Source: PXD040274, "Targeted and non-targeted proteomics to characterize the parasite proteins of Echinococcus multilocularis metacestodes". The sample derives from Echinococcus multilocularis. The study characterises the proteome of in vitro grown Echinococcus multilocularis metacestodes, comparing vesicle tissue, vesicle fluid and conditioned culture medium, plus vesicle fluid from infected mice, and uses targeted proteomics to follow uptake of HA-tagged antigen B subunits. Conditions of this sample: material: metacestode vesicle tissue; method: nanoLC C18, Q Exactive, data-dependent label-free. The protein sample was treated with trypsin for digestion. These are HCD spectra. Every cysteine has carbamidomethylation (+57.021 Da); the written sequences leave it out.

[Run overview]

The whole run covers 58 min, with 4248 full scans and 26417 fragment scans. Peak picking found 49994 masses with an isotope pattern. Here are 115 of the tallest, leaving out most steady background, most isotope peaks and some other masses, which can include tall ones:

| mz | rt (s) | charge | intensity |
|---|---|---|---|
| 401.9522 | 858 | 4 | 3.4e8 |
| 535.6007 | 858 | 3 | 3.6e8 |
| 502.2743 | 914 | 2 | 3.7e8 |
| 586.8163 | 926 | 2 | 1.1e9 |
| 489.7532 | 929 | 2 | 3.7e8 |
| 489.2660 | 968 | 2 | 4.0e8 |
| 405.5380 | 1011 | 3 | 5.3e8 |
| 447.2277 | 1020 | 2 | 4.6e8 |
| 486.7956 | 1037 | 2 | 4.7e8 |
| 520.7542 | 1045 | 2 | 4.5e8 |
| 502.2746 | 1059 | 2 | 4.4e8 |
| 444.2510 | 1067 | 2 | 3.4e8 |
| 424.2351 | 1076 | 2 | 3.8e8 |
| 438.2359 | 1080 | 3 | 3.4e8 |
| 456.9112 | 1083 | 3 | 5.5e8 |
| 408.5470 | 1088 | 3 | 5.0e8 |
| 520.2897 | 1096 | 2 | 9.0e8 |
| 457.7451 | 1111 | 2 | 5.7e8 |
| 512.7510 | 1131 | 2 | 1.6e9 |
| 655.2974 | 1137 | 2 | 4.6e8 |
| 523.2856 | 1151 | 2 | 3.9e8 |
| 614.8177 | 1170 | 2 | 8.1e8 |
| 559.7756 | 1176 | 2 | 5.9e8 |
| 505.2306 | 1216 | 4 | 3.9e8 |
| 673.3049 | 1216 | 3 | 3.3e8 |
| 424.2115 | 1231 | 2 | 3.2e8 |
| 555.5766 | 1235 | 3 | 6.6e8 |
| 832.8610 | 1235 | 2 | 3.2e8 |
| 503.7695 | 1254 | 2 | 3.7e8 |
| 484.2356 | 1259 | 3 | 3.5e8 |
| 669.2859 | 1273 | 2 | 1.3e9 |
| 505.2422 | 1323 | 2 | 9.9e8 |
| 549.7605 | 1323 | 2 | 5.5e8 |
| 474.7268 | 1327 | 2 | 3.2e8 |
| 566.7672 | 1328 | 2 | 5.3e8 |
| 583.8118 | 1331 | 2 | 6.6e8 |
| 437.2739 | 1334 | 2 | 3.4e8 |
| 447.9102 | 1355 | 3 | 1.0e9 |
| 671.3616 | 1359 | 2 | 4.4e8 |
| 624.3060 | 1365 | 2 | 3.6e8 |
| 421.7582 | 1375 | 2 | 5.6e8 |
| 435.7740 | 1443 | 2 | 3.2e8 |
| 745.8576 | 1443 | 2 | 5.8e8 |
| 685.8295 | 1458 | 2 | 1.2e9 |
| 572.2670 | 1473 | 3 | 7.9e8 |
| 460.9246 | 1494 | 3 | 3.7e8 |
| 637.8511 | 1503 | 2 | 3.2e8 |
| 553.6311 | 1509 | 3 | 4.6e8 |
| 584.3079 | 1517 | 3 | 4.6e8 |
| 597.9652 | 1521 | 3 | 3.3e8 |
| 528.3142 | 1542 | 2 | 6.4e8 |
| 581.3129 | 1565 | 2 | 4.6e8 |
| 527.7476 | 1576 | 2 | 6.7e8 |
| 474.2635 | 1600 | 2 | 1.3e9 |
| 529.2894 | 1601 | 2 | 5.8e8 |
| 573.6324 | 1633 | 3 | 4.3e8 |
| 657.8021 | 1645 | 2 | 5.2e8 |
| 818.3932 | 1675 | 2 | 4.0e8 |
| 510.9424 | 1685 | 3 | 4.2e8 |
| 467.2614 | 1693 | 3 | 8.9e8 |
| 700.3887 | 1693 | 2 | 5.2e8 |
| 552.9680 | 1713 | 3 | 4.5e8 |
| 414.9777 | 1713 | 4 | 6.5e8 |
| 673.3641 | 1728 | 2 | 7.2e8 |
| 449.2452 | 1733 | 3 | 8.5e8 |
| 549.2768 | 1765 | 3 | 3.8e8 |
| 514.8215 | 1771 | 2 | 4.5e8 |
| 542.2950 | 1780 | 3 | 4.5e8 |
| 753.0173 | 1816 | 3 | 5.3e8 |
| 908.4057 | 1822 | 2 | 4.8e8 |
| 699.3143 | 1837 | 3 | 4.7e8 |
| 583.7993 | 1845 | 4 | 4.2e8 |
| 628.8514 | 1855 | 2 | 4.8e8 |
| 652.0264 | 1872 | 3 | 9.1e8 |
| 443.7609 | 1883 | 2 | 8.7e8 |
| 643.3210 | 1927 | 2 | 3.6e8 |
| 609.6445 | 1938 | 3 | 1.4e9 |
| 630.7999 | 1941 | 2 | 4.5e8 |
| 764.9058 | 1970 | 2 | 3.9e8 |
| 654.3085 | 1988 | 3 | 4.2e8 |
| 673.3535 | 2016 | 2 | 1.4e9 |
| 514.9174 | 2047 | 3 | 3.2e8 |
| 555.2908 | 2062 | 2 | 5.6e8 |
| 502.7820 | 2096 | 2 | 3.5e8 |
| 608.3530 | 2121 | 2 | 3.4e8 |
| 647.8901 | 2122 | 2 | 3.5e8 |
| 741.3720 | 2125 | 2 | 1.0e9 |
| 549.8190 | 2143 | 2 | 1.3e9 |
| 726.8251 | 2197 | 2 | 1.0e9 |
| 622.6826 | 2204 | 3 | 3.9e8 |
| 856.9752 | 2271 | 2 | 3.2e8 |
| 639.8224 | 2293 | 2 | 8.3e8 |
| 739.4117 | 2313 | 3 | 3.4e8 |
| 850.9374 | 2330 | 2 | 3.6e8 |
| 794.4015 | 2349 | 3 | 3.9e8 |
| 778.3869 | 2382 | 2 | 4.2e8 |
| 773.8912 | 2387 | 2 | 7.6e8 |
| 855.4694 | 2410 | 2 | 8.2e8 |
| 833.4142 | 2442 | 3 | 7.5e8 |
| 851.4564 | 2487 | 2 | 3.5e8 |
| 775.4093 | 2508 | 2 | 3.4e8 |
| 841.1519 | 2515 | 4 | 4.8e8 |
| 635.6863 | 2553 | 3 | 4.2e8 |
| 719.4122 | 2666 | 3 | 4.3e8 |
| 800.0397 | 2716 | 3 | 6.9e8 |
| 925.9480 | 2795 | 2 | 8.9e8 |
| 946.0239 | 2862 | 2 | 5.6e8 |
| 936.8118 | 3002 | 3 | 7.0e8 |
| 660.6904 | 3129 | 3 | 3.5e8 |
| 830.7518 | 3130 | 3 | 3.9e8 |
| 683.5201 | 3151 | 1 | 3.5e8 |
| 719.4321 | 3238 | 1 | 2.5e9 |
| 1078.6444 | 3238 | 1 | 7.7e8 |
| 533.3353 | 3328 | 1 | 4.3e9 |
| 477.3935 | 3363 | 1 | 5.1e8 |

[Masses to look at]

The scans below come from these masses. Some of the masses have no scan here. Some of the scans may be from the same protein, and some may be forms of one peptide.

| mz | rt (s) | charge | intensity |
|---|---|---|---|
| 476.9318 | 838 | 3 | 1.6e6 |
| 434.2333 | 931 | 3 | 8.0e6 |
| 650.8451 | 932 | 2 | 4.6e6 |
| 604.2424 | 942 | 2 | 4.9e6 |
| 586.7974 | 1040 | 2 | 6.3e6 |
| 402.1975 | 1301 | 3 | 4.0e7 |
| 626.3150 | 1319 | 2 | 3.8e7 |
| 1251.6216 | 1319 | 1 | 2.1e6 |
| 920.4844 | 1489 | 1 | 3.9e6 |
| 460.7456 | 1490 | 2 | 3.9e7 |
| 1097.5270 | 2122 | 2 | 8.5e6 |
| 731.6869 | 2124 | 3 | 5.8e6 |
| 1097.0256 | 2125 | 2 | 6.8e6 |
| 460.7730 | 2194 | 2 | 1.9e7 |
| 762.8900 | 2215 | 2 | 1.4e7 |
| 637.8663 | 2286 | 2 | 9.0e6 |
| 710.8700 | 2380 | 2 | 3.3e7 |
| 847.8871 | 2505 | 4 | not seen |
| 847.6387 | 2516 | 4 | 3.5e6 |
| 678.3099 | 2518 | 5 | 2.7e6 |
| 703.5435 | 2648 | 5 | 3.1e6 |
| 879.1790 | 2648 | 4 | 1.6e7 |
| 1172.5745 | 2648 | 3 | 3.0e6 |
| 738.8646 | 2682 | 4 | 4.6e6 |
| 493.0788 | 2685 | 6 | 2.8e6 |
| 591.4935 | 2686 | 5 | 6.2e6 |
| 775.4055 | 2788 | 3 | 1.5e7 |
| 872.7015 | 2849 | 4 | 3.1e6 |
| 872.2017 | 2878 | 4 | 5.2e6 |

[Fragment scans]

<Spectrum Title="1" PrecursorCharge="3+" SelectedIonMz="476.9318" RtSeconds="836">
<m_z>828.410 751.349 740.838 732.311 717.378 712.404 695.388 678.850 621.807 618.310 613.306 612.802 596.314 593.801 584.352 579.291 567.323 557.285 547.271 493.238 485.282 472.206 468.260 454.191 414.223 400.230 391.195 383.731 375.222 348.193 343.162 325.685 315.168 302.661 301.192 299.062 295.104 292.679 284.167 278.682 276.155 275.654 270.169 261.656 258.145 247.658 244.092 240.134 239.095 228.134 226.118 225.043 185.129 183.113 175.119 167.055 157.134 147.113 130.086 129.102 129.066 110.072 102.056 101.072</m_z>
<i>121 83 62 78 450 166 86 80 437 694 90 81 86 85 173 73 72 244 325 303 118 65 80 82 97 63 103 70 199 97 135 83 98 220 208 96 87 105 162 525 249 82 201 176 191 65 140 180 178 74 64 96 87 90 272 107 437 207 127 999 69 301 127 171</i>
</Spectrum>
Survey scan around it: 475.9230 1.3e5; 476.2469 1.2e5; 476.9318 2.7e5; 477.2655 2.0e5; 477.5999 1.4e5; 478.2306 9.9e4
What each peak is: 147.113 y1 +K, 276.155 y2 +E, 375.222 y3 +V, 547.271 y5 +GD, 618.310 y6 +A, 717.378 y7 +V, 129.102 b2++ +KK, 485.282 b5 +GGN, 584.352 b6 +V, 292.679 b6++, 712.404 b7 +Q, 130.086 y1-NH3, 258.145 y2-H2O, 828.410 y8-NH3, 468.260 b5-NH3, 567.323 b6-NH3, 284.167 b6-NH3++, 695.388 b7-NH3, 348.193 b7-NH3++, 129.066 internal AG, 228.134 internal VQ, 244.092 internal AGD, 343.162 internal VAGD, 101.072 imm(Q), 102.056 imm(E)
Candidate: KKGGNVQVAGDVEK
Assignment confidence: very strong

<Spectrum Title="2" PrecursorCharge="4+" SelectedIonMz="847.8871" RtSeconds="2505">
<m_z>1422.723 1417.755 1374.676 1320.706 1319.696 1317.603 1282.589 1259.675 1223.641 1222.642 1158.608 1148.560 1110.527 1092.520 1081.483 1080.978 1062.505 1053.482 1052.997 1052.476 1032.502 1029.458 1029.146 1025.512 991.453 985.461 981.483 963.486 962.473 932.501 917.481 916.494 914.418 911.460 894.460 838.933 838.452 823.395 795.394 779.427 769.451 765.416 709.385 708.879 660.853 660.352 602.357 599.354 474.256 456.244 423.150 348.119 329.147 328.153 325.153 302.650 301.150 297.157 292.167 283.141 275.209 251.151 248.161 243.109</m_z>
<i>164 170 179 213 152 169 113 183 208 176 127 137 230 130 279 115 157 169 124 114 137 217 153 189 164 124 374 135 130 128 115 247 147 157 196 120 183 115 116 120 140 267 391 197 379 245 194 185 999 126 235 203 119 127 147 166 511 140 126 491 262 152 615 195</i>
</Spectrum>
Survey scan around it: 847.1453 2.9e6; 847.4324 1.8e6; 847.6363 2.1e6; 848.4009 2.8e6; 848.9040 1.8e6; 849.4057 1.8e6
What each peak is: 275.209 y2 +KK, 779.427 y6, 916.494 y7 +H, 1158.608 y9 +EI, 1259.675 y10 +T, 1422.723 y11 +Y, 838.452 y14++ +GPV, 1317.603 y22++, 423.150 b4, 894.460 y15-NH3++, 1110.527 y19-H2O++, 348.119 b3-H2O
Candidate: DSYGVCAMHQSQSMEGPVYTEIHELFDKK picked at isotope +2
Assignment confidence: strong

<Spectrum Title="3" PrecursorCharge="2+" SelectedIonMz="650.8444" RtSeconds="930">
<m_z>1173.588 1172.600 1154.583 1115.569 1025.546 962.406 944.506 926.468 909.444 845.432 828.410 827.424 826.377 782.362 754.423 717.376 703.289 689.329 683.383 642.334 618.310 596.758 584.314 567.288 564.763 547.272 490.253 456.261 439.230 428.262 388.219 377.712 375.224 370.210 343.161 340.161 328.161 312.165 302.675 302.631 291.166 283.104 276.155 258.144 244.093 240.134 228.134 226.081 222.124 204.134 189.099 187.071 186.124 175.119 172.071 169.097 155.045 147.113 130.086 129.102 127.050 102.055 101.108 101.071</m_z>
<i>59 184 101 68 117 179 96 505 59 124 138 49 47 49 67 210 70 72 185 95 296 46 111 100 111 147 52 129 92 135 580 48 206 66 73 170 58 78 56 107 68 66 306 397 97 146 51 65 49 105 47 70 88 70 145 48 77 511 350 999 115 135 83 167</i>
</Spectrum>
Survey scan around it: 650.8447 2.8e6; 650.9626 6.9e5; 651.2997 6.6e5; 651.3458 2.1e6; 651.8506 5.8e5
Relative to scan 1, the neutral mass is about 128.10 Da lighter. The peaks in common include that scan's y1, y2, y3, y5, y6 and y7. Moved by the same mass: scan 1's b6 to 456.261 (b5 here), b7 to 584.314 (b6 here).
What each peak is: 147.113 y1 +K, 276.155 y2 +E, 375.224 y3 +V, 490.253 y4 +D, 547.272 y5 +G, 618.310 y6 +A, 717.376 y7 +V, 845.432 y8 +Q, 944.506 y9 +V, 1115.569 y11 +GN, 1172.600 y12 +G, 186.124 b2 +KG, 456.261 b5 +GNV, 584.314 b6 +Q, 683.383 b7 +V, 754.423 b8 +A, 377.712 b8++, 926.468 b10 +GD, 1025.546 b11 +V, 1154.583 b12 +E, 129.102 y1-H2O, 130.086 y1-NH3, 258.144 y2-H2O, 827.424 y8-H2O, 828.410 y8-NH3, 169.097 b2-NH3, 340.161 b4-NH3, 439.230 b5-NH3, 567.288 b6-NH3, 909.444 b10-NH3, 101.108 a1, 428.262 a5, 642.334 parent-NH3++, 172.071 internal GN, 228.134 internal VQ, 244.093 internal AGD, 328.161 internal GGNV, 343.161 internal VAGD, 101.071 imm(Q), 102.055 imm(E)
Candidate: KGGNVQVAGDVEK
Assignment confidence: very strong

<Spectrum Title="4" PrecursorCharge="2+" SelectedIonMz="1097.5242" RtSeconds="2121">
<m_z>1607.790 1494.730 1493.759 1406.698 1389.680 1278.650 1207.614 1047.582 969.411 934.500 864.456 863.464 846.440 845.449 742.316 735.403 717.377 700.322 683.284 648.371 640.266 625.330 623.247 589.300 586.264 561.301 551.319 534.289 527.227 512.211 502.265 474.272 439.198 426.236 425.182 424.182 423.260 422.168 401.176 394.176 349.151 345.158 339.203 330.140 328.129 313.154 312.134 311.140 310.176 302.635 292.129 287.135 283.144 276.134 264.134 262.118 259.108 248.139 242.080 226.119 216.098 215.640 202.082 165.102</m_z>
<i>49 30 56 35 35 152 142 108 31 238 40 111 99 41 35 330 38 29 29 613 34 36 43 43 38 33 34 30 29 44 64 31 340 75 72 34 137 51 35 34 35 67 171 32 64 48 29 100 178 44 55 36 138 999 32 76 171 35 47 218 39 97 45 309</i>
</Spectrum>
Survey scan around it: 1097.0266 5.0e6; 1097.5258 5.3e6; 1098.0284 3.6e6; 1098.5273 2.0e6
What each peak is: 310.176 y2 +YK, 423.260 y3 +L, 551.319 y4 +Q, 648.371 y5 +P, 735.403 y6 +S, 863.464 y7 +Q, 934.500 y8 +A, 1047.582 y9 +L, 1207.614 y10 +C, 1278.650 y11 +A, 1406.698 y12 +Q, 1607.790 y14 +NS, 276.134 b2 +FQ, 439.198 b3 +Y, 586.264 b4 +F, 534.289 y4-NH3, 845.449 y7-H2O, 846.440 y7-NH3, 1389.680 y12-NH3, 259.108 b2-NH3, 422.168 b3-NH3, 683.284 b5-NH3, 969.411 b8-NH3, 248.139 a2, 202.082 internal NS, 216.098 internal SQ, 226.119 internal PQ, 262.118 internal FN, 264.134 internal QY-CO, 283.144 internal YF-CO, 287.135 internal SQA, 292.129 internal QY, 311.140 internal YF, 330.140 internal NSQ, 339.203 internal PQL, 345.158 internal ACL, 349.151 internal FNS, 401.176 internal NSQA, 425.182 internal YFN, 426.236 internal SPQL, 502.265 internal PQLY, 512.211 internal YFNS
Candidate: FQYFNSQACLAQSPQLYK picked at isotope +1
Assignment confidence: very strong

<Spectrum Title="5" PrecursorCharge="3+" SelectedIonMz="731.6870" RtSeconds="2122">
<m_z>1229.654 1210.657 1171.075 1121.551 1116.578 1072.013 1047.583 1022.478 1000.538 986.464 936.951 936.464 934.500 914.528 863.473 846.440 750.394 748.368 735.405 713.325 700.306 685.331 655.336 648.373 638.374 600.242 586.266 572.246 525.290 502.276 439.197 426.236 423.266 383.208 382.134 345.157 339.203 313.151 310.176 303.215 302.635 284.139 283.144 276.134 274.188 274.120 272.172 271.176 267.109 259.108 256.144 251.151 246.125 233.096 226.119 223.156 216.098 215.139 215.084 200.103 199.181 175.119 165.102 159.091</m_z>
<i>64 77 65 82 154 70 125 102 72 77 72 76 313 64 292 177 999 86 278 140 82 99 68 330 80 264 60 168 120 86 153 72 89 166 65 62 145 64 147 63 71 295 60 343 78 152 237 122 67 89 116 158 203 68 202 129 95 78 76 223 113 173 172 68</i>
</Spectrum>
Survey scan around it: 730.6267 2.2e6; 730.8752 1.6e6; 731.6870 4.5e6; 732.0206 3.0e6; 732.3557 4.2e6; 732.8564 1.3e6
What each peak is: 310.176 y2 +YK, 648.373 y5 +PQL, 735.405 y6 +S, 934.500 y8 +AQ, 1047.583 y9 +L, 276.134 b2 +FQ, 439.197 b3 +Y, 586.266 b4 +F, 700.306 b5 +N, 846.440 y7-NH3, 259.108 b2-NH3, 313.151 internal QSP, 339.203 internal PQL, 345.157 internal ACL, 426.236 internal SPQL
Candidate: FQYFNSQACLAQSPQLYK
Assignment confidence: very strong
Further peaks fit a co-eluting peptide: FADEHIPFSPFR (2+), giving 175.119 y1, 600.242 b5, 713.325 b6, 750.394 y6, 863.473 y7, 1000.538 y8

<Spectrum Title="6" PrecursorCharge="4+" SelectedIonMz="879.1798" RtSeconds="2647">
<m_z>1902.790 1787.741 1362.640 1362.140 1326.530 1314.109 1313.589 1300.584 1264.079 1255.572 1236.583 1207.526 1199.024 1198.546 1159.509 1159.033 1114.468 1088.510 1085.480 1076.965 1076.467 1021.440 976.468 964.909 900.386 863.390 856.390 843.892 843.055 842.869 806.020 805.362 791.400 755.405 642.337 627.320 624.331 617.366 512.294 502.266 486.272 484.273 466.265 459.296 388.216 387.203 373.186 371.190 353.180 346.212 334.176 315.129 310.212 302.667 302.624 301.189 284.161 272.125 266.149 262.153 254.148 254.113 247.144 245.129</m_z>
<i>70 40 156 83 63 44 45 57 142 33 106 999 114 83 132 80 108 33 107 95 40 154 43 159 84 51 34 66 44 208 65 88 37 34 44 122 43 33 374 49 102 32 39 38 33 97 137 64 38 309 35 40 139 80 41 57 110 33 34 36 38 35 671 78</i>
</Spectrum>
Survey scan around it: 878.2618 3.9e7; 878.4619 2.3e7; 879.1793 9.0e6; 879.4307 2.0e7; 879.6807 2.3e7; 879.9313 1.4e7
What each peak is: 262.153 y2 +SR, 512.294 y4 +HL, 627.320 y5 +D, 856.390 y7 +ND, 1114.468 y9 +EE, 842.869 y14++, 900.386 y15++ +D, 964.909 y16++ +E, 1021.440 y17++ +I, 1085.480 y18++ +Q, 1207.526 y20++ +PF, 805.362 y20+++, 1264.079 y21++ +L, 843.055 y21+++, 1362.140 y23++ +PV, 247.144 b2 +VF, 346.212 b3 +V, 459.296 b4 +I, 617.366 b6 +SA, 1076.467 y18-H2O++, 1076.965 y18-NH3++, 1198.546 y20-H2O++, 1199.024 y20-NH3++, 1255.572 y21-NH3++, 245.129 internal PF, 254.113 internal SSP-H2O, 266.149 internal SPV-H2O, 272.125 internal SSP, 284.161 internal SPV, 310.212 internal PVL, 353.180 internal QIE-H2O, 371.190 internal QIE, 373.186 internal PFQ, 486.272 internal LPFQ, 1362.640 y23++ 13C
Candidate: VFVISASSPVLPFQIEDAMRPDEENDDHLSR
Assignment confidence: very strong

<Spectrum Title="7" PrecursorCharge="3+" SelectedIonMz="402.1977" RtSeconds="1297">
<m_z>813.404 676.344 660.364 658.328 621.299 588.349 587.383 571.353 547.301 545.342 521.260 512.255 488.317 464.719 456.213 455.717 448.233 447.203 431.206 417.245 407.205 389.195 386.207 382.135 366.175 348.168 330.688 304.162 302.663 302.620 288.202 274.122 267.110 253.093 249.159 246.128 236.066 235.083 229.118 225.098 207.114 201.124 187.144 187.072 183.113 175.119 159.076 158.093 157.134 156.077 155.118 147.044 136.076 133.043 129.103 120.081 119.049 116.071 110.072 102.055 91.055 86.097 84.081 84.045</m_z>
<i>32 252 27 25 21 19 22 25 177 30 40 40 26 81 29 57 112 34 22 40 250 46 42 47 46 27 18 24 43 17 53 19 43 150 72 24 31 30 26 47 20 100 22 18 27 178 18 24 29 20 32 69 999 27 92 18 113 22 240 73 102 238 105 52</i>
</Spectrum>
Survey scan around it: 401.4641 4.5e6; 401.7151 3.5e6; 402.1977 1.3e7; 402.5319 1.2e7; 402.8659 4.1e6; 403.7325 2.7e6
What each peak is: 175.119 y1 +R, 288.202 y2 +I, 448.233 y3 +C, 547.301 y4 +V, 676.344 y5 +E, 813.404 y6 +H, 407.205 y6++, 464.719 y7++ +D, 521.260 y8++ +L, 158.093 y1-NH3, 431.206 y3-NH3, 658.328 y5-H2O, 455.717 y7-H2O++, 512.255 y8-H2O++, 249.159 a2, 201.124 internal LD-CO, 225.098 internal DH-CO, 229.118 internal LD, 246.128 internal CI-CO, 253.093 internal DH, 267.110 internal HE, 274.122 internal CI, 366.175 internal LDH, 382.135 internal DHE, 84.045 imm(E-H2O), 86.097 imm(L/I), 102.055 imm(E), 110.072 imm(H), 133.043 imm(C(cam)), 136.076 imm(Y)
Candidate: YLDHEVCIR
Assignment confidence: very strong

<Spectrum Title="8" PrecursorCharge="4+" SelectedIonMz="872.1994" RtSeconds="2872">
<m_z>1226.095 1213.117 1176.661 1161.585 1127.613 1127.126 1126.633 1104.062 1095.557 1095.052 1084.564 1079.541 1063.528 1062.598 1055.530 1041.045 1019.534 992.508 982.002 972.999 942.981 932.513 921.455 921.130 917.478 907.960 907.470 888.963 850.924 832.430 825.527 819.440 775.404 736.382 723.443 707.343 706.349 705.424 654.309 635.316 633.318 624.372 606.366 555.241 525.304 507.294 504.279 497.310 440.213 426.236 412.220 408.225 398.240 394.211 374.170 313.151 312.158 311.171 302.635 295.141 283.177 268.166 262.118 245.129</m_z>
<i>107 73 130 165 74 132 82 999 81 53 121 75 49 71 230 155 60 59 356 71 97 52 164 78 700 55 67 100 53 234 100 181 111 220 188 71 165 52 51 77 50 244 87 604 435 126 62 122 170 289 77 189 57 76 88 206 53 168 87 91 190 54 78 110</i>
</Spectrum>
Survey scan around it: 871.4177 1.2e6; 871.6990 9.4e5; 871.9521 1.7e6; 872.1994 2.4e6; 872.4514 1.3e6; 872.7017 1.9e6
What each peak is: 850.924 y14++, 907.470 y15++ +I, 942.981 y16++ +A, 992.508 y17++ +V, 1041.045 y18++ +P, 1084.564 y19++ +S, 1213.117 y21++ +WA, 312.158 b3-H2O
Candidate: ESIVDVYGVVWASPVAIEGCFPDRVELHITK
Assignment confidence: weak

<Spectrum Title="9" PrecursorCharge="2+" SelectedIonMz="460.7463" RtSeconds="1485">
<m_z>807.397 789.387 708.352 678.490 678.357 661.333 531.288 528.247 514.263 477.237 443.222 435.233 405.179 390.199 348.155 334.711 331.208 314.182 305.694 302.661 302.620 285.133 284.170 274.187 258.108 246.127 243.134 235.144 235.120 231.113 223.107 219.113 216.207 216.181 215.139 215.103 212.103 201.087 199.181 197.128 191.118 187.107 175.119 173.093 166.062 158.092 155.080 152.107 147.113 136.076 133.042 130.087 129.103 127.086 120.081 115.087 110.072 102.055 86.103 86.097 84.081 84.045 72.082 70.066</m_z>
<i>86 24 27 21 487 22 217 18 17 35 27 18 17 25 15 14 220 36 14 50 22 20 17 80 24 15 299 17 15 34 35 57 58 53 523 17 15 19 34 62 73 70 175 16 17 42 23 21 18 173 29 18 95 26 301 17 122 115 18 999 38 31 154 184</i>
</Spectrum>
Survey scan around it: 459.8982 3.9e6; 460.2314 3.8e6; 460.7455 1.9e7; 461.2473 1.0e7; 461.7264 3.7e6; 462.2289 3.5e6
What each peak is: 175.119 y1 +R, 274.187 y2 +V, 331.208 y3 +G, 531.288 y5 +AE, 678.357 y6 +F, 807.397 y7 +E, 243.134 b2 +LE, 390.199 b3 +F, 158.092 y1-NH3, 314.182 y3-NH3, 514.263 y5-NH3, 661.333 y6-NH3, 789.387 y7-H2O, 215.139 a2, 173.093 internal AE-CO, 191.118 internal FA-CO, 201.087 internal AE, 219.113 internal FA, 258.108 internal AEG, 348.155 internal EFA, 405.179 internal FAEG, 72.082 imm(V), 84.045 imm(E-H2O), 86.097 imm(L/I), 102.055 imm(E), 120.081 imm(F)
Candidate: LEFAEGVR
Assignment confidence: very strong

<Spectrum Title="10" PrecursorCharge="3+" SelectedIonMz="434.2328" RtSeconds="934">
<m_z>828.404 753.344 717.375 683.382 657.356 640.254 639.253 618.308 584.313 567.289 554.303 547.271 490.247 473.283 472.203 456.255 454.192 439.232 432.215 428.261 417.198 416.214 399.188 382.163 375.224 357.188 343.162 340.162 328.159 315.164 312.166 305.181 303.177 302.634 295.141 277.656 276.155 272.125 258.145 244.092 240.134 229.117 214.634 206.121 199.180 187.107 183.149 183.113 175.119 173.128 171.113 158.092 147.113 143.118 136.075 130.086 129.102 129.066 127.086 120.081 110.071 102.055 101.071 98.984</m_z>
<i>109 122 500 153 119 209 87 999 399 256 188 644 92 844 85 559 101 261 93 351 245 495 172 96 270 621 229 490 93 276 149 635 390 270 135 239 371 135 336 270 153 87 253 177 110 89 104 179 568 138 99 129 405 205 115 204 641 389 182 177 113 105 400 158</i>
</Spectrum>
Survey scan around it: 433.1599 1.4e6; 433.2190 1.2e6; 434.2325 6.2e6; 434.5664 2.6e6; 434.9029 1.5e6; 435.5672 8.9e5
Same neutral mass as scan 3, at another charge and at about the same time. The peaks in common include scan 3's b7, y1, y2, y3, y4, y5, y6 and y7.
What each peak is: 147.113 y1 +K, 276.155 y2 +E, 375.224 y3 +V, 490.247 y4 +D, 547.271 y5 +G, 618.308 y6 +A, 717.375 y7 +V, 357.188 b4, 456.255 b5 +V, 584.313 b6 +Q, 683.382 b7 +V, 129.102 y1-H2O, 130.086 y1-NH3, 258.145 y2-H2O, 828.404 y8-NH3, 340.162 b4-NH3, 439.232 b5-NH3, 567.289 b6-NH3, 428.261 a5, 244.092 internal AGD, 272.125 internal GDV, 328.159 internal GGNV, 343.162 internal VAGD, 101.071 imm(Q), 102.055 imm(E)
Candidate: KGGNVQVAGDVEK
Assignment confidence: very strong

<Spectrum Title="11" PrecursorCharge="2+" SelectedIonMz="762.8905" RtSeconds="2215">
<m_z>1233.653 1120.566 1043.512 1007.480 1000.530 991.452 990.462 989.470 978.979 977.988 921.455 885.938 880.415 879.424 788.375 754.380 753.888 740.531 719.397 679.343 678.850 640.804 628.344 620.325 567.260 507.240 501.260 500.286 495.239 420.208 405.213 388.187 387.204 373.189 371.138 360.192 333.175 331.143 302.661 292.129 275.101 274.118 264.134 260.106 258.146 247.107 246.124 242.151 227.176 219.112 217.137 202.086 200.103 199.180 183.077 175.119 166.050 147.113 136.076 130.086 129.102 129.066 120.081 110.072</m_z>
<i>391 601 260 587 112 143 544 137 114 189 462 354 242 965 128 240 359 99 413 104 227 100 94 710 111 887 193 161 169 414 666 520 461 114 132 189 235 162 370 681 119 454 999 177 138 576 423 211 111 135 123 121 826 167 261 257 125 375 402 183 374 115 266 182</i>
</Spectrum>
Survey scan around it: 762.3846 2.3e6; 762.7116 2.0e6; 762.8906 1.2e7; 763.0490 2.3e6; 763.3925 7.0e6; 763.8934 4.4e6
What each peak is: 147.113 y1 +K, 333.175 y3 +GE, 420.208 y4 +S, 507.240 y5 +S, 620.325 y6 +L, 719.397 y7 +V, 879.424 y8 +C, 1007.480 y9 +Q, 1120.566 y10 +L, 1233.653 y11 +L, 292.129 b2 +QY, 405.213 b3 +L, 129.102 y1-H2O, 130.086 y1-NH3, 258.146 y2-H2O, 989.470 y9-H2O, 990.462 y9-NH3, 495.239 y9-H2O++, 274.118 b2-H2O, 275.101 b2-NH3, 387.204 b3-H2O, 388.187 b3-NH3, 500.286 b4-H2O, 628.344 b5-H2O, 788.375 b6-H2O, 1000.530 b8-H2O, 264.134 a2, 753.888 parent-H2O++, 754.380 parent-NH3++, 199.180 internal LL-CO, 227.176 internal LL, 242.151 internal LQ, 260.106 internal CV, 373.189 internal CVL, 136.076 imm(Y)
Candidate: QYLLQCVLSSGEK
Assignment confidence: very strong

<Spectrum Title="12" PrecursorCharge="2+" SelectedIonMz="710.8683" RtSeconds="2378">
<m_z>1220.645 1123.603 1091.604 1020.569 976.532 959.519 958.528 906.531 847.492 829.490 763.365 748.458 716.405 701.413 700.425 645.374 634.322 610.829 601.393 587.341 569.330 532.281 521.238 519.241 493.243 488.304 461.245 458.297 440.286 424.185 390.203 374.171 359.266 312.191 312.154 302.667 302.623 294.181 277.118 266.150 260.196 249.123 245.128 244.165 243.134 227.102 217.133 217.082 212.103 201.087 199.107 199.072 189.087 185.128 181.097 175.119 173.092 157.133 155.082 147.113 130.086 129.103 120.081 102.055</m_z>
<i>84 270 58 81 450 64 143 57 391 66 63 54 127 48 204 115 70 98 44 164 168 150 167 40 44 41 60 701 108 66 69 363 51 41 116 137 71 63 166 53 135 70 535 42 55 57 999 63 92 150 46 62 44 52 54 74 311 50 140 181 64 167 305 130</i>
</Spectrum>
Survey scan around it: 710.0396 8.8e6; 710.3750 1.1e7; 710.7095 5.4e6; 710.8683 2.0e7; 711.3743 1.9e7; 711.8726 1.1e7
What each peak is: 147.113 y1 +K, 260.196 y2 +L, 458.297 y4 +PT, 587.341 y5 +E, 700.425 y6 +I, 847.492 y7 +F, 976.532 y8 +E, 1123.603 y9 +F, 1220.645 y10 +P, 610.829 y10++, 201.087 b2 +AE, 129.103 y1-H2O, 130.086 y1-NH3, 440.286 y4-H2O, 569.330 y5-H2O, 829.490 y7-H2O, 958.528 y8-H2O, 959.519 y8-NH3, 173.092 a2, 181.097 internal PT-H2O, 199.107 internal PT, 217.133 internal PF-CO, 227.102 internal EP, 243.134 internal IE, 245.128 internal PF, 249.123 internal FE-CO, 277.118 internal FE, 294.181 internal PTL-H2O, 312.191 internal PTL, 374.171 internal EPF, 390.203 internal EFI, 424.185 internal FEF, 519.241 internal EFIE, 521.238 internal PFEF, 634.322 internal PFEFI, 763.365 internal PFEFIE, 102.055 imm(E), 120.081 imm(F)
Candidate: AEPFEFIEPTLK
Assignment confidence: very strong

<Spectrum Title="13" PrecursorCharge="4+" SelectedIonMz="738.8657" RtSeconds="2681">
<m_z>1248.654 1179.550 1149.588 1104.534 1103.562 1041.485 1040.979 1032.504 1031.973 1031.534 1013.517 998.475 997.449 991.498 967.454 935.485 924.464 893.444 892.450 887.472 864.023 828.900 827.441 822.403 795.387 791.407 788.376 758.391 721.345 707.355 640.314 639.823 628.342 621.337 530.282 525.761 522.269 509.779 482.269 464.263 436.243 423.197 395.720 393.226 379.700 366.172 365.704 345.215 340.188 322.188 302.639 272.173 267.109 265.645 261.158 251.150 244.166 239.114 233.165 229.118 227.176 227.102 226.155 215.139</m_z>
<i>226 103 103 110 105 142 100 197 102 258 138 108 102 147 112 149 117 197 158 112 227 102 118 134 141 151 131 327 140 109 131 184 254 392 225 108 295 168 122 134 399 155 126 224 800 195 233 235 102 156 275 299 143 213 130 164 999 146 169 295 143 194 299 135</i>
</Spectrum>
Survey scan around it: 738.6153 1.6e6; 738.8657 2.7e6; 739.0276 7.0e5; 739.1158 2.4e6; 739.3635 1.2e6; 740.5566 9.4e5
What each peak is: 244.166 y2 +PK, 345.215 y3 +T, 482.269 y4 +H, 827.441 y7 +TMI, 1031.534 y9 +GF, 967.454 y16++, 1040.979 y17++ +F, 229.118 b2 +VE, 366.172 b3 +H, 423.197 b4 +G, 522.269 b5 +V, 621.337 b6 +V, 758.391 b7 +H, 379.700 b7++, 436.243 b8++ +L, 509.779 b9++ +F, 340.188 b9+++, 1149.588 b10 +M, 639.823 b11++ +E, 721.345 b12++ +Y, 226.155 y2-H2O, 464.263 y4-H2O, 1013.517 y9-H2O, 828.900 y14-NH3++, 1031.973 y17-H2O++, 1104.534 b19-H2O++, 233.165 internal LF-CO, 239.114 internal HT, 251.150 internal HL, 261.158 internal LF, 267.109 internal EH, 393.226 internal HGVV, 1041.485 y17++ 13C
Candidate: VEHGVVHLFMEYLDNHGFTMIHTPK picked at isotope +1
Assignment confidence: very strong

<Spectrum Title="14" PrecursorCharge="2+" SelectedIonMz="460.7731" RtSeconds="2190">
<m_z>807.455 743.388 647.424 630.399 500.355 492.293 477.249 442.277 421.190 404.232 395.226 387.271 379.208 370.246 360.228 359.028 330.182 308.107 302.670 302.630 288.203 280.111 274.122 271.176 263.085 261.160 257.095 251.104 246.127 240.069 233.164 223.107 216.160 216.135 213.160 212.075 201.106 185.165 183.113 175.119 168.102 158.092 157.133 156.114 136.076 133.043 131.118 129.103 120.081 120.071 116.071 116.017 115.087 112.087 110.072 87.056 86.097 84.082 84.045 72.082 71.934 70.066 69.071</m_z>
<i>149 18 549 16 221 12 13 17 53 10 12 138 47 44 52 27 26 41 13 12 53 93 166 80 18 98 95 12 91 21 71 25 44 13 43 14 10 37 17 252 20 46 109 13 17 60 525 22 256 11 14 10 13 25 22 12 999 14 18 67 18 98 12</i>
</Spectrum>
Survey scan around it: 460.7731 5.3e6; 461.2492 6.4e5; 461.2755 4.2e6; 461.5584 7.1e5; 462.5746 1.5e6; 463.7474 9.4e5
What each peak is: 175.119 y1 +R, 288.203 y2 +L, 387.271 y3 +V, 500.355 y4 +I, 647.424 y5 +F, 807.455 y6 +C, 404.232 y6++, 274.122 b2 +LC, 421.190 b3 +F, 158.092 y1-NH3, 271.176 y2-NH3, 370.246 y3-NH3, 630.399 y5-NH3, 246.127 a2, 185.165 internal IV-CO, 213.160 internal IV, 233.164 internal FI-CO, 261.160 internal FI, 280.111 internal CF-CO, 308.107 internal CF, 360.228 internal FIV, 72.082 imm(V), 86.097 imm(L/I), 112.087 imm(R-NH3), 120.081 imm(F), 133.043 imm(C(cam))
Candidate: LCFIVLR
Assignment confidence: very strong

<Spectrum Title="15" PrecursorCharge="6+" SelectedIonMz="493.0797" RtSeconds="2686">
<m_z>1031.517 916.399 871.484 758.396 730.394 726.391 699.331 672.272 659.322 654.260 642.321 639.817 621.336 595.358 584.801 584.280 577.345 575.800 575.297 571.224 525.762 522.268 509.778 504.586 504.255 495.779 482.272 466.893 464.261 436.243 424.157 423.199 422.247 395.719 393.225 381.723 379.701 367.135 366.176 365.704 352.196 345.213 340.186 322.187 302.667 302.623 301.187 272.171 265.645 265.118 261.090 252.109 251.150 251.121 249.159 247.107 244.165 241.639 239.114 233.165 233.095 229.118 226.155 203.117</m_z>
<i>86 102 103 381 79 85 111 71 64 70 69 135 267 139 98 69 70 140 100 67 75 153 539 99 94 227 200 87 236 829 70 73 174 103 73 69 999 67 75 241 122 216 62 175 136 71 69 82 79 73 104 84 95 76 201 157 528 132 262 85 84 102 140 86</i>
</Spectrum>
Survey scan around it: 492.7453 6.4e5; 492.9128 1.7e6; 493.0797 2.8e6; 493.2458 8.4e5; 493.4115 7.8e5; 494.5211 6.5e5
What each peak is: 244.165 y2 +PK, 345.213 y3 +T, 482.272 y4 +H, 241.639 y4++, 595.358 y5 +I, 726.391 y6 +M, 584.801 y10++, 699.331 y12++ +DN, 504.255 y13+++ +L, 229.118 b2 +VE, 366.176 b3 +H, 423.199 b4 +G, 522.268 b5 +V, 621.336 b6 +V, 758.396 b7 +H, 379.701 b7++, 871.484 b8 +L, 436.243 b8++, 509.778 b9++ +F, 340.186 b9+++, 575.297 b10++ +M, 639.817 b11++ +E, 226.155 y2-H2O, 464.261 y4-H2O, 577.345 y5-H2O, 575.800 y10-H2O++, 730.394 a7, 233.095 internal TM, 239.114 internal HT, 251.150 internal HL, 252.109 internal NH, 261.090 internal ME, 352.196 internal IHT, 367.135 internal DNH, 393.225 internal HGVV, 424.157 internal MEY, 571.224 internal FMEY, 504.586 y13+++ 13C
Candidate: VEHGVVHLFMEYLDNHGFTMIHTPK picked at isotope +2
Assignment confidence: very strong

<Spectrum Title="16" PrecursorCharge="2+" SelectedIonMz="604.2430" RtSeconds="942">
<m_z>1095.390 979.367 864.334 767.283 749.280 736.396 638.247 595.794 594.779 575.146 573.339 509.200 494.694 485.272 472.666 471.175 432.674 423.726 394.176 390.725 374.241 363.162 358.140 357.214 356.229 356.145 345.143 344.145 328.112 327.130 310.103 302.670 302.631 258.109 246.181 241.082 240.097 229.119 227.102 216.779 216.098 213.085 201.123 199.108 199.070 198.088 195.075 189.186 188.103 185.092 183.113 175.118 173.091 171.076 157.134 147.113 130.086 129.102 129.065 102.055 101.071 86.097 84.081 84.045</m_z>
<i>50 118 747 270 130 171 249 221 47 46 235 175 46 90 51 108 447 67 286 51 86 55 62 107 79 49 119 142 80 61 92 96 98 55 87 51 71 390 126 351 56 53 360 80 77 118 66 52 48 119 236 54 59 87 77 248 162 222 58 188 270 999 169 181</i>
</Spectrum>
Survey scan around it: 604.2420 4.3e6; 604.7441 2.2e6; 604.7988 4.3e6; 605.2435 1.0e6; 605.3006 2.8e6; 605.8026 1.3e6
What each peak is: 147.113 y1 +K, 394.176 y3 +CS, 509.200 y4 +D, 638.247 y5 +E, 767.283 y6 +E, 864.334 y7 +P, 432.674 y7++, 979.367 y8 +D, 229.119 b2 +LD, 344.145 b3 +D, 129.102 y1-H2O, 130.086 y1-NH3, 749.280 y6-H2O, 201.123 a2, 185.092 internal DP-CO, 199.108 internal PE-CO, 213.085 internal DP, 227.102 internal PE, 328.112 internal DDP, 356.145 internal PEE, 471.175 internal DPEE, 84.045 imm(E-H2O), 84.081 imm(K-NH3), 86.097 imm(L/I), 102.055 imm(E)
Candidate: LDDPEEDCSK
Assignment confidence: very strong
Further peaks fit a co-eluting peptide: QSEQYAQQVK (2+), giving 216.098 b2, 246.181 y2, 345.143 b3, 374.241 y3, 573.339 y5, 736.396 y6

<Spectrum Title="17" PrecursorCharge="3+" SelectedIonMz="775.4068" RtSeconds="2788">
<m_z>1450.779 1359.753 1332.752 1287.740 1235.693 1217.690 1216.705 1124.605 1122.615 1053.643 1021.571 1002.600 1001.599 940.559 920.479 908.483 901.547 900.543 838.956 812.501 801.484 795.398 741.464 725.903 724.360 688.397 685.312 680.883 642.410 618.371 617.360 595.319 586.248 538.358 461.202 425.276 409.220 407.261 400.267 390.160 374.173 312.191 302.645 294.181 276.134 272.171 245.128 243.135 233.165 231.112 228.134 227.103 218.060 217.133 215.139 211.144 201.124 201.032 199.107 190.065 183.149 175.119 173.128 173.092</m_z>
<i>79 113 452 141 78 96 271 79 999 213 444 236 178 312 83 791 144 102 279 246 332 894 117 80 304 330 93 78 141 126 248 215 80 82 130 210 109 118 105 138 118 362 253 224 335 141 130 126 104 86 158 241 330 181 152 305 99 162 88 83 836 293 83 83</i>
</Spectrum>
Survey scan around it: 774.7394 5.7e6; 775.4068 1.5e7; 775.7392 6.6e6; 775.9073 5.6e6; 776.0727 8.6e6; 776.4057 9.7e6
What each peak is: 175.119 y1 +R, 920.479 y8, 1359.753 y12, 173.092 a2
Candidate: AEPFEFIEPTLKLEFAEGVR picked at isotope +2
Assignment confidence: weak

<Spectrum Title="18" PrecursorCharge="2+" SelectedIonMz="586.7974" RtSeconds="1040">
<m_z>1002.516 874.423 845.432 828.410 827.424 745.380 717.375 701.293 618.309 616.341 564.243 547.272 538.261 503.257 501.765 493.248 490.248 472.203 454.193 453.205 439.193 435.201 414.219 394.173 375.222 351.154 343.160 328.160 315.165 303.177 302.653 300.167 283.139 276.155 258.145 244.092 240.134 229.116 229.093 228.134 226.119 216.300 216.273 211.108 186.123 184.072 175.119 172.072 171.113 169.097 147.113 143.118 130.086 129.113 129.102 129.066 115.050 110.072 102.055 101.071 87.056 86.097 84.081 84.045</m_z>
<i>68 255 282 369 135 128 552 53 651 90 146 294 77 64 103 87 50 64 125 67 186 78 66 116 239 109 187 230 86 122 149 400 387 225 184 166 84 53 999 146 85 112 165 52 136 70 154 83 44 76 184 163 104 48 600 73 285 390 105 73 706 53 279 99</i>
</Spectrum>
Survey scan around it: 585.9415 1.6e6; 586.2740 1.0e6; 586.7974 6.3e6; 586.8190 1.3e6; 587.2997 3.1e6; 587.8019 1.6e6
Against scan 3, this peptide measures about 128.09 Da lighter. The peaks in common include scan 3's y1, y2, y3, y4, y5, y6, y7 and y8. Shifted by that mass: that scan's b5 to 328.160 (b4 here).
What each peak is: 147.113 y1 +K, 276.155 y2 +E, 375.222 y3 +V, 490.248 y4 +D, 547.272 y5 +G, 618.309 y6 +A, 717.375 y7 +V, 845.432 y8 +Q, 115.050 b2 +GG, 229.093 b3 +N, 328.160 b4 +V, 129.102 y1-H2O, 130.086 y1-NH3, 258.145 y2-H2O, 827.424 y8-H2O, 828.410 y8-NH3, 414.219 y8-H2O++, 439.193 b5-NH3, 538.261 b6-NH3, 87.056 a2, 300.167 a4, 129.066 internal AG, 172.072 internal GN, 211.108 internal VE-H2O, 228.134 internal VQ, 229.116 internal VE, 244.092 internal AGD, 343.160 internal VAGD, 84.045 imm(E-H2O), 84.081 imm(K-NH3), 101.071 imm(Q), 102.055 imm(E)
Candidate: GGNVQVAGDVEK
Assignment confidence: very strong
Further peaks fit a co-eluting peptide: AVKEELAEQR (2+), giving 171.113 b2, 175.119 y1, 303.177 y2, 503.257 y4, 616.341 y5, 745.380 y6, 874.423 y7, 1002.516 y8

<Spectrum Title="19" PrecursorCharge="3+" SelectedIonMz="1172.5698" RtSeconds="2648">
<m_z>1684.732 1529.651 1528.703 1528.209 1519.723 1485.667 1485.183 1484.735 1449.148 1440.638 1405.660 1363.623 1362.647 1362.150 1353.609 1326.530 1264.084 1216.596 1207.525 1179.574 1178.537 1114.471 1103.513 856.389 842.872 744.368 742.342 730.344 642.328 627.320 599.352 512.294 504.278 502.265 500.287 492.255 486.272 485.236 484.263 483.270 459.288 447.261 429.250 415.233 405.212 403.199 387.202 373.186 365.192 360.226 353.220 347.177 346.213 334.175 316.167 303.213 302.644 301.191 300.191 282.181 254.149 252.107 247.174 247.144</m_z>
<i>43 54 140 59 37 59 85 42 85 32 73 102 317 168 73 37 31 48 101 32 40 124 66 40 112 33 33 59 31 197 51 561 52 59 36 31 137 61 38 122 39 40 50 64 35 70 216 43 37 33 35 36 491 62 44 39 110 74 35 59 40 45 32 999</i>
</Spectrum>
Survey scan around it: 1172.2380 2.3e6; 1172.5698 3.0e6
What each peak is: 512.294 y4, 627.320 y5 +D, 742.342 y6 +D, 856.389 y7 +N, 1114.471 y9 +EE, 1326.530 y11 +PD, 1684.732 y14 +AMR, 842.872 y14++, 1207.525 y20++, 1264.084 y21++ +L, 1362.150 y23++ +PV, 1405.660 y24++ +S, 1449.148 y25++ +S, 1528.209 y27++ +SA, 247.144 b2 +VF, 346.213 b3 +V, 459.288 b4 +I, 1353.609 y23-NH3++, 1440.638 y25-NH3++, 599.352 b6-H2O, 282.181 internal VIS-H2O, 300.191 internal VIS, 360.226 internal FVI, 373.186 internal PFQ, 447.261 internal FVIS, 486.272 internal LPFQ, 730.344 internal PFQIED, 1362.647 y23++ 13C, 1528.703 y27++ 13C
Candidate: VFVISASSPVLPFQIEDAMRPDEENDDHLSR picked at isotope +2
Assignment confidence: very strong

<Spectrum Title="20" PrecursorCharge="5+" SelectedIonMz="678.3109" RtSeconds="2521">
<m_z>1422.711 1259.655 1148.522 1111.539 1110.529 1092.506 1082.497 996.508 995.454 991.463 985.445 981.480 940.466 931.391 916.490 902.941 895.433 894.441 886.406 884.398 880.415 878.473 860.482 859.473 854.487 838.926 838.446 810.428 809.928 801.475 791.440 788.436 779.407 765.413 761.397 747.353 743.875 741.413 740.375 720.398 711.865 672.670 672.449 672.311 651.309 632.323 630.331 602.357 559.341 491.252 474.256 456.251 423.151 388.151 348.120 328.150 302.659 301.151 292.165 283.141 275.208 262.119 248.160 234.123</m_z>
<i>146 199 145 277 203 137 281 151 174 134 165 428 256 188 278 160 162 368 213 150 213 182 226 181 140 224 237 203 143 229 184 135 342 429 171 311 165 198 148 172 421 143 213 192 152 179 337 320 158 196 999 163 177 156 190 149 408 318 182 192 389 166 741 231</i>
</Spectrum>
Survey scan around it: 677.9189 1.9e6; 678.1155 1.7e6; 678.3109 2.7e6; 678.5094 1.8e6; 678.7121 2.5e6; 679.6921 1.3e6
What each peak is: 275.208 y2 +KK, 916.490 y7, 1259.655 y10 +TEI, 630.331 y10++, 1422.711 y11 +Y, 711.865 y11++, 761.397 y12++ +V, 809.928 y13++ +P, 838.446 y14++ +G, 423.151 b4, 894.441 y15-NH3++, 1110.529 y19-H2O++, 348.120 b3-H2O, 810.428 y13++ 13C
Candidate: DSYGVCAMHQSQSMEGPVYTEIHELFDKK picked at isotope +1
Assignment confidence: strong

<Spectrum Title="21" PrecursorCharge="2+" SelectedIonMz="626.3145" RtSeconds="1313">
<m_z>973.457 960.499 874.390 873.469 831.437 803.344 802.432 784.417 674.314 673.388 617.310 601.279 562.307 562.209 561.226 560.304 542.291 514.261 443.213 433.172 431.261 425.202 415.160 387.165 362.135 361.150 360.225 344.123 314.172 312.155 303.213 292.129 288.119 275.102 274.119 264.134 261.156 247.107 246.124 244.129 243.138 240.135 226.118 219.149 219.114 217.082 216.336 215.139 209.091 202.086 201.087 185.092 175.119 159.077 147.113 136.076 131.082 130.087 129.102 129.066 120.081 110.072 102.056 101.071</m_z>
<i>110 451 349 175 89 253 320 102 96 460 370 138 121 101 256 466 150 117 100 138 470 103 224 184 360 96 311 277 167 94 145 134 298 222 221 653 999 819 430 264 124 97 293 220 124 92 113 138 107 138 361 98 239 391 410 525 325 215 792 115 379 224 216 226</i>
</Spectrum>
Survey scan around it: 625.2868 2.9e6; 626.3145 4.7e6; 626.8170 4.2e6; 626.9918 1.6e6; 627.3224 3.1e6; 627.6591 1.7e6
What each peak is: 147.113 y1 +K, 261.156 y2 +N, 360.225 y3 +V, 431.261 y4 +A, 560.304 y5 +E, 673.388 y6 +I, 802.432 y7 +E, 873.469 y8 +A, 960.499 y9 +S, 292.129 b2 +QY, 129.102 y1-H2O, 130.087 y1-NH3, 244.129 y2-NH3, 542.291 y5-H2O, 784.417 y7-H2O, 274.119 b2-H2O, 275.102 b2-NH3, 361.150 b3-H2O, 362.135 b3-NH3, 433.172 b4-NH3, 561.226 b5-H2O, 562.209 b5-NH3, 674.314 b6-H2O, 874.390 b8-H2O, 973.457 b9-H2O, 101.071 a1, 264.134 a2, 617.310 parent-H2O++, 131.082 internal SA-CO, 159.077 internal SA, 201.087 internal AE, 288.119 internal SAE, 314.172 internal AEI, 443.213 internal AEIE, 102.056 imm(E), 136.076 imm(Y)
Candidate: QYSAEIEAVNK
Assignment confidence: very strong

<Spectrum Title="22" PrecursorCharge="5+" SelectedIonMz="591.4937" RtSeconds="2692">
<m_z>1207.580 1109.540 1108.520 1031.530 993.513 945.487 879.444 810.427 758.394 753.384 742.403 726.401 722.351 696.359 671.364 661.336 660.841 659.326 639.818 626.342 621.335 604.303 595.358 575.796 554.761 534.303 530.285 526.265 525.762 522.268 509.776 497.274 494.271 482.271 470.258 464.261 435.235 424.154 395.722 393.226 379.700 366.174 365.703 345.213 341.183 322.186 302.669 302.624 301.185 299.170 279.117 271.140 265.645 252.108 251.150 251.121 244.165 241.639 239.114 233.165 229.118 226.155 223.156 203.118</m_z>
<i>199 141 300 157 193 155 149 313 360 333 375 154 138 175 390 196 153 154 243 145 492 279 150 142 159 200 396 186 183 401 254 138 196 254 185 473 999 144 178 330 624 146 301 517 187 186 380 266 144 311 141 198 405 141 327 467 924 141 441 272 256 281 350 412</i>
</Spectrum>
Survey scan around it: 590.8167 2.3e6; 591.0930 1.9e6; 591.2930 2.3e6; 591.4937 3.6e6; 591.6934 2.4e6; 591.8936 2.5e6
What each peak is: 244.165 y2 +PK, 345.213 y3 +T, 482.271 y4 +H, 241.639 y4++, 595.358 y5 +I, 726.401 y6 +M, 1031.530 y9 +GFT, 229.118 b2 +VE, 366.174 b3 +H, 522.268 b5 +GV, 621.335 b6 +V, 758.394 b7 +H, 379.700 b7++, 509.776 b9++ +LF, 639.818 b11++ +ME, 226.155 y2-H2O, 464.261 y4-H2O, 575.796 y10-H2O++, 494.271 a5, 393.226 internal HGVV, 424.154 internal MEY
Candidate: VEHGVVHLFMEYLDNHGFTMIHTPK picked at isotope +2
Assignment confidence: very strong

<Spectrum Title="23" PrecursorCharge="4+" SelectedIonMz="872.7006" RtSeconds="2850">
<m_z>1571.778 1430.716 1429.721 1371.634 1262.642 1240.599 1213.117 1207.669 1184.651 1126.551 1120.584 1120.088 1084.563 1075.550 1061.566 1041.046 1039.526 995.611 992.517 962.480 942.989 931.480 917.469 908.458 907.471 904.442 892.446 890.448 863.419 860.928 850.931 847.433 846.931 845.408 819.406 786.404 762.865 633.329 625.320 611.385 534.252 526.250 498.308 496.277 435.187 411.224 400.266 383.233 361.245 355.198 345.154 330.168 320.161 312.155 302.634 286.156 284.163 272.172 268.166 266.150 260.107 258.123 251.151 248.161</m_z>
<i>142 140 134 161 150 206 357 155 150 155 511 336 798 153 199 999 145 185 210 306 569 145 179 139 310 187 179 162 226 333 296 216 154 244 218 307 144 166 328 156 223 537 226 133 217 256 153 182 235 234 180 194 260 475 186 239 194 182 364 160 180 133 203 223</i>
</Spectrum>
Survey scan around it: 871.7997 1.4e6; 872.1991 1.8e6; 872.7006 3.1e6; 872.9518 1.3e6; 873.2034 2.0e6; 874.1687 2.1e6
What each peak is: 248.161 y2 +TK, 361.245 y3 +I, 498.308 y4 +H, 611.385 y5 +L, 995.611 y8 +RVE, 1207.669 y10 +PD, 1571.778 y13 +GCF, 786.404 y13++, 850.931 y14++ +E, 907.471 y15++ +I, 942.989 y16++ +A, 992.517 y17++ +V, 1041.046 y18++ +P, 1084.563 y19++ +S, 1120.088 y20++ +A, 1213.117 y21++ +W, 1262.642 y22++ +V, 330.168 b3 +ESI, 863.419 b8, 962.480 b9 +V, 1061.566 b10 +V, 1075.550 y19-H2O++, 312.155 b3-H2O, 411.224 b4-H2O, 526.250 b5-H2O, 625.320 b6-H2O, 845.408 b8-H2O, 251.151 internal LH, 258.123 internal WA, 266.150 internal SPV-H2O, 268.166 internal PVA, 284.163 internal SPV, 286.156 internal VW, 320.161 internal VYG, 345.154 internal WAS, 355.198 internal ASPV, 435.187 internal DVYG, 1120.584 y20++ 13C
Candidate: ESIVDVYGVVWASPVAIEGCFPDRVELHITK picked at isotope +2
Assignment confidence: very strong

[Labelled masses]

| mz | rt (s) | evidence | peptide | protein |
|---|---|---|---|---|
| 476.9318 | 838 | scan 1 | KKGGNVQVAGDVEK | Aspartate--tRNA ligase, cytoplasmic (A0A068YAA8) |
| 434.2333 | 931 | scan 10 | KGGNVQVAGDVEK | Aspartate--tRNA ligase, cytoplasmic (A0A068YAA8) |
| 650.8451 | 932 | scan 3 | KGGNVQVAGDVEK | Aspartate--tRNA ligase, cytoplasmic (A0A068YAA8) |
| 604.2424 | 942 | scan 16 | LDDPEEDCSK | Aspartate--tRNA ligase, cytoplasmic (A0A068YAA8) |
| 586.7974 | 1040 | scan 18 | GGNVQVAGDVEK | Aspartate--tRNA ligase, cytoplasmic (A0A068YAA8) |
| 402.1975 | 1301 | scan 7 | YLDHEVCIR | Aspartate--tRNA ligase, cytoplasmic (A0A068YAA8) |
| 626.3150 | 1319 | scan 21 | QYSAEIEAVNK | Aspartate--tRNA ligase, cytoplasmic (A0A068YAA8) |
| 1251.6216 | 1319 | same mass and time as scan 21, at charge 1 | QYSAEIEAVNK | Aspartate--tRNA ligase, cytoplasmic (A0A068YAA8) |
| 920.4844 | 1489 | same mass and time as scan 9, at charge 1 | LEFAEGVR | Aspartate--tRNA ligase, cytoplasmic (A0A068YAA8) |
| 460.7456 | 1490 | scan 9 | LEFAEGVR | Aspartate--tRNA ligase, cytoplasmic (A0A068YAA8) |
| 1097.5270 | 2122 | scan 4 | FQYFNSQACLAQSPQLYK picked at isotope +1 | Aspartate--tRNA ligase, cytoplasmic (A0A068YAA8) |
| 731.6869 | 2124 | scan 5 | FQYFNSQACLAQSPQLYK | Aspartate--tRNA ligase, cytoplasmic (A0A068YAA8) |
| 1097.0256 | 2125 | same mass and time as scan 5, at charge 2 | FQYFNSQACLAQSPQLYK | Aspartate--tRNA ligase, cytoplasmic (A0A068YAA8) |
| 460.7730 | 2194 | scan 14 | LCFIVLR | Aspartate--tRNA ligase, cytoplasmic (A0A068YAA8) |
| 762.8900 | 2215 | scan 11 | QYLLQCVLSSGEK | Aspartate--tRNA ligase, cytoplasmic (A0A068YAA8) |
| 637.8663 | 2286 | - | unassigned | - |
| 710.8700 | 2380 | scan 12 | AEPFEFIEPTLK | Aspartate--tRNA ligase, cytoplasmic (A0A068YAA8) |
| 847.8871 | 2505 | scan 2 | DSYGVCAMHQSQSMEGPVYTEIHELFDKK picked at isotope +2 | Aspartate--tRNA ligase, cytoplasmic (A0A068YAA8) |
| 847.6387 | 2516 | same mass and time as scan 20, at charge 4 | DSYGVCAMHQSQSMEGPVYTEIHELFDKK picked at isotope +1 | Aspartate--tRNA ligase, cytoplasmic (A0A068YAA8) |
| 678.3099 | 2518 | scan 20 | DSYGVCAMHQSQSMEGPVYTEIHELFDKK picked at isotope +1 | Aspartate--tRNA ligase, cytoplasmic (A0A068YAA8) |
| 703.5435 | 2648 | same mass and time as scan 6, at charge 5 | VFVISASSPVLPFQIEDAMRPDEENDDHLSR | Aspartate--tRNA ligase, cytoplasmic (A0A068YAA8) |
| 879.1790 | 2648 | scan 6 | VFVISASSPVLPFQIEDAMRPDEENDDHLSR | Aspartate--tRNA ligase, cytoplasmic (A0A068YAA8) |
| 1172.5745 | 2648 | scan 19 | VFVISASSPVLPFQIEDAMRPDEENDDHLSR picked at isotope +2 | Aspartate--tRNA ligase, cytoplasmic (A0A068YAA8) |
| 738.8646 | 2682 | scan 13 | VEHGVVHLFMEYLDNHGFTMIHTPK picked at isotope +1 | Aspartate--tRNA ligase, cytoplasmic (A0A068YAA8) |
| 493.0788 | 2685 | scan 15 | VEHGVVHLFMEYLDNHGFTMIHTPK picked at isotope +2 | Aspartate--tRNA ligase, cytoplasmic (A0A068YAA8) |
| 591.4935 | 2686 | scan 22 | VEHGVVHLFMEYLDNHGFTMIHTPK picked at isotope +2 | Aspartate--tRNA ligase, cytoplasmic (A0A068YAA8) |
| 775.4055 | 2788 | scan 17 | AEPFEFIEPTLKLEFAEGVR picked at isotope +2 (only a guess) | Aspartate--tRNA ligase, cytoplasmic (A0A068YAA8), if the peptide is right |
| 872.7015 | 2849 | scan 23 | ESIVDVYGVVWASPVAIEGCFPDRVELHITK picked at isotope +2 | Aspartate--tRNA ligase, cytoplasmic (A0A068YAA8) |
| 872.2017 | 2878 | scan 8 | ESIVDVYGVVWASPVAIEGCFPDRVELHITK (uncertain) | Aspartate--tRNA ligase, cytoplasmic (A0A068YAA8), if the peptide is right |

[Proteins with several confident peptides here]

- Scans 1, 2, 3, 4, 5, 6, 7, 9, 10, 11, 12, 13, 14, 15, 16, 18, 19, 20, 21, 22 and 23: 15 peptides of Aspartate--tRNA ligase, cytoplasmic (EmuJ_000777100, A0A068YAA8). These scans cover residues 7-20, 30-77, 89-95, 98-110, 125-186, 211-235, 250-267, 333-343 and 347-366 of its 514 residues. Scans 8 and 17 may belong here too.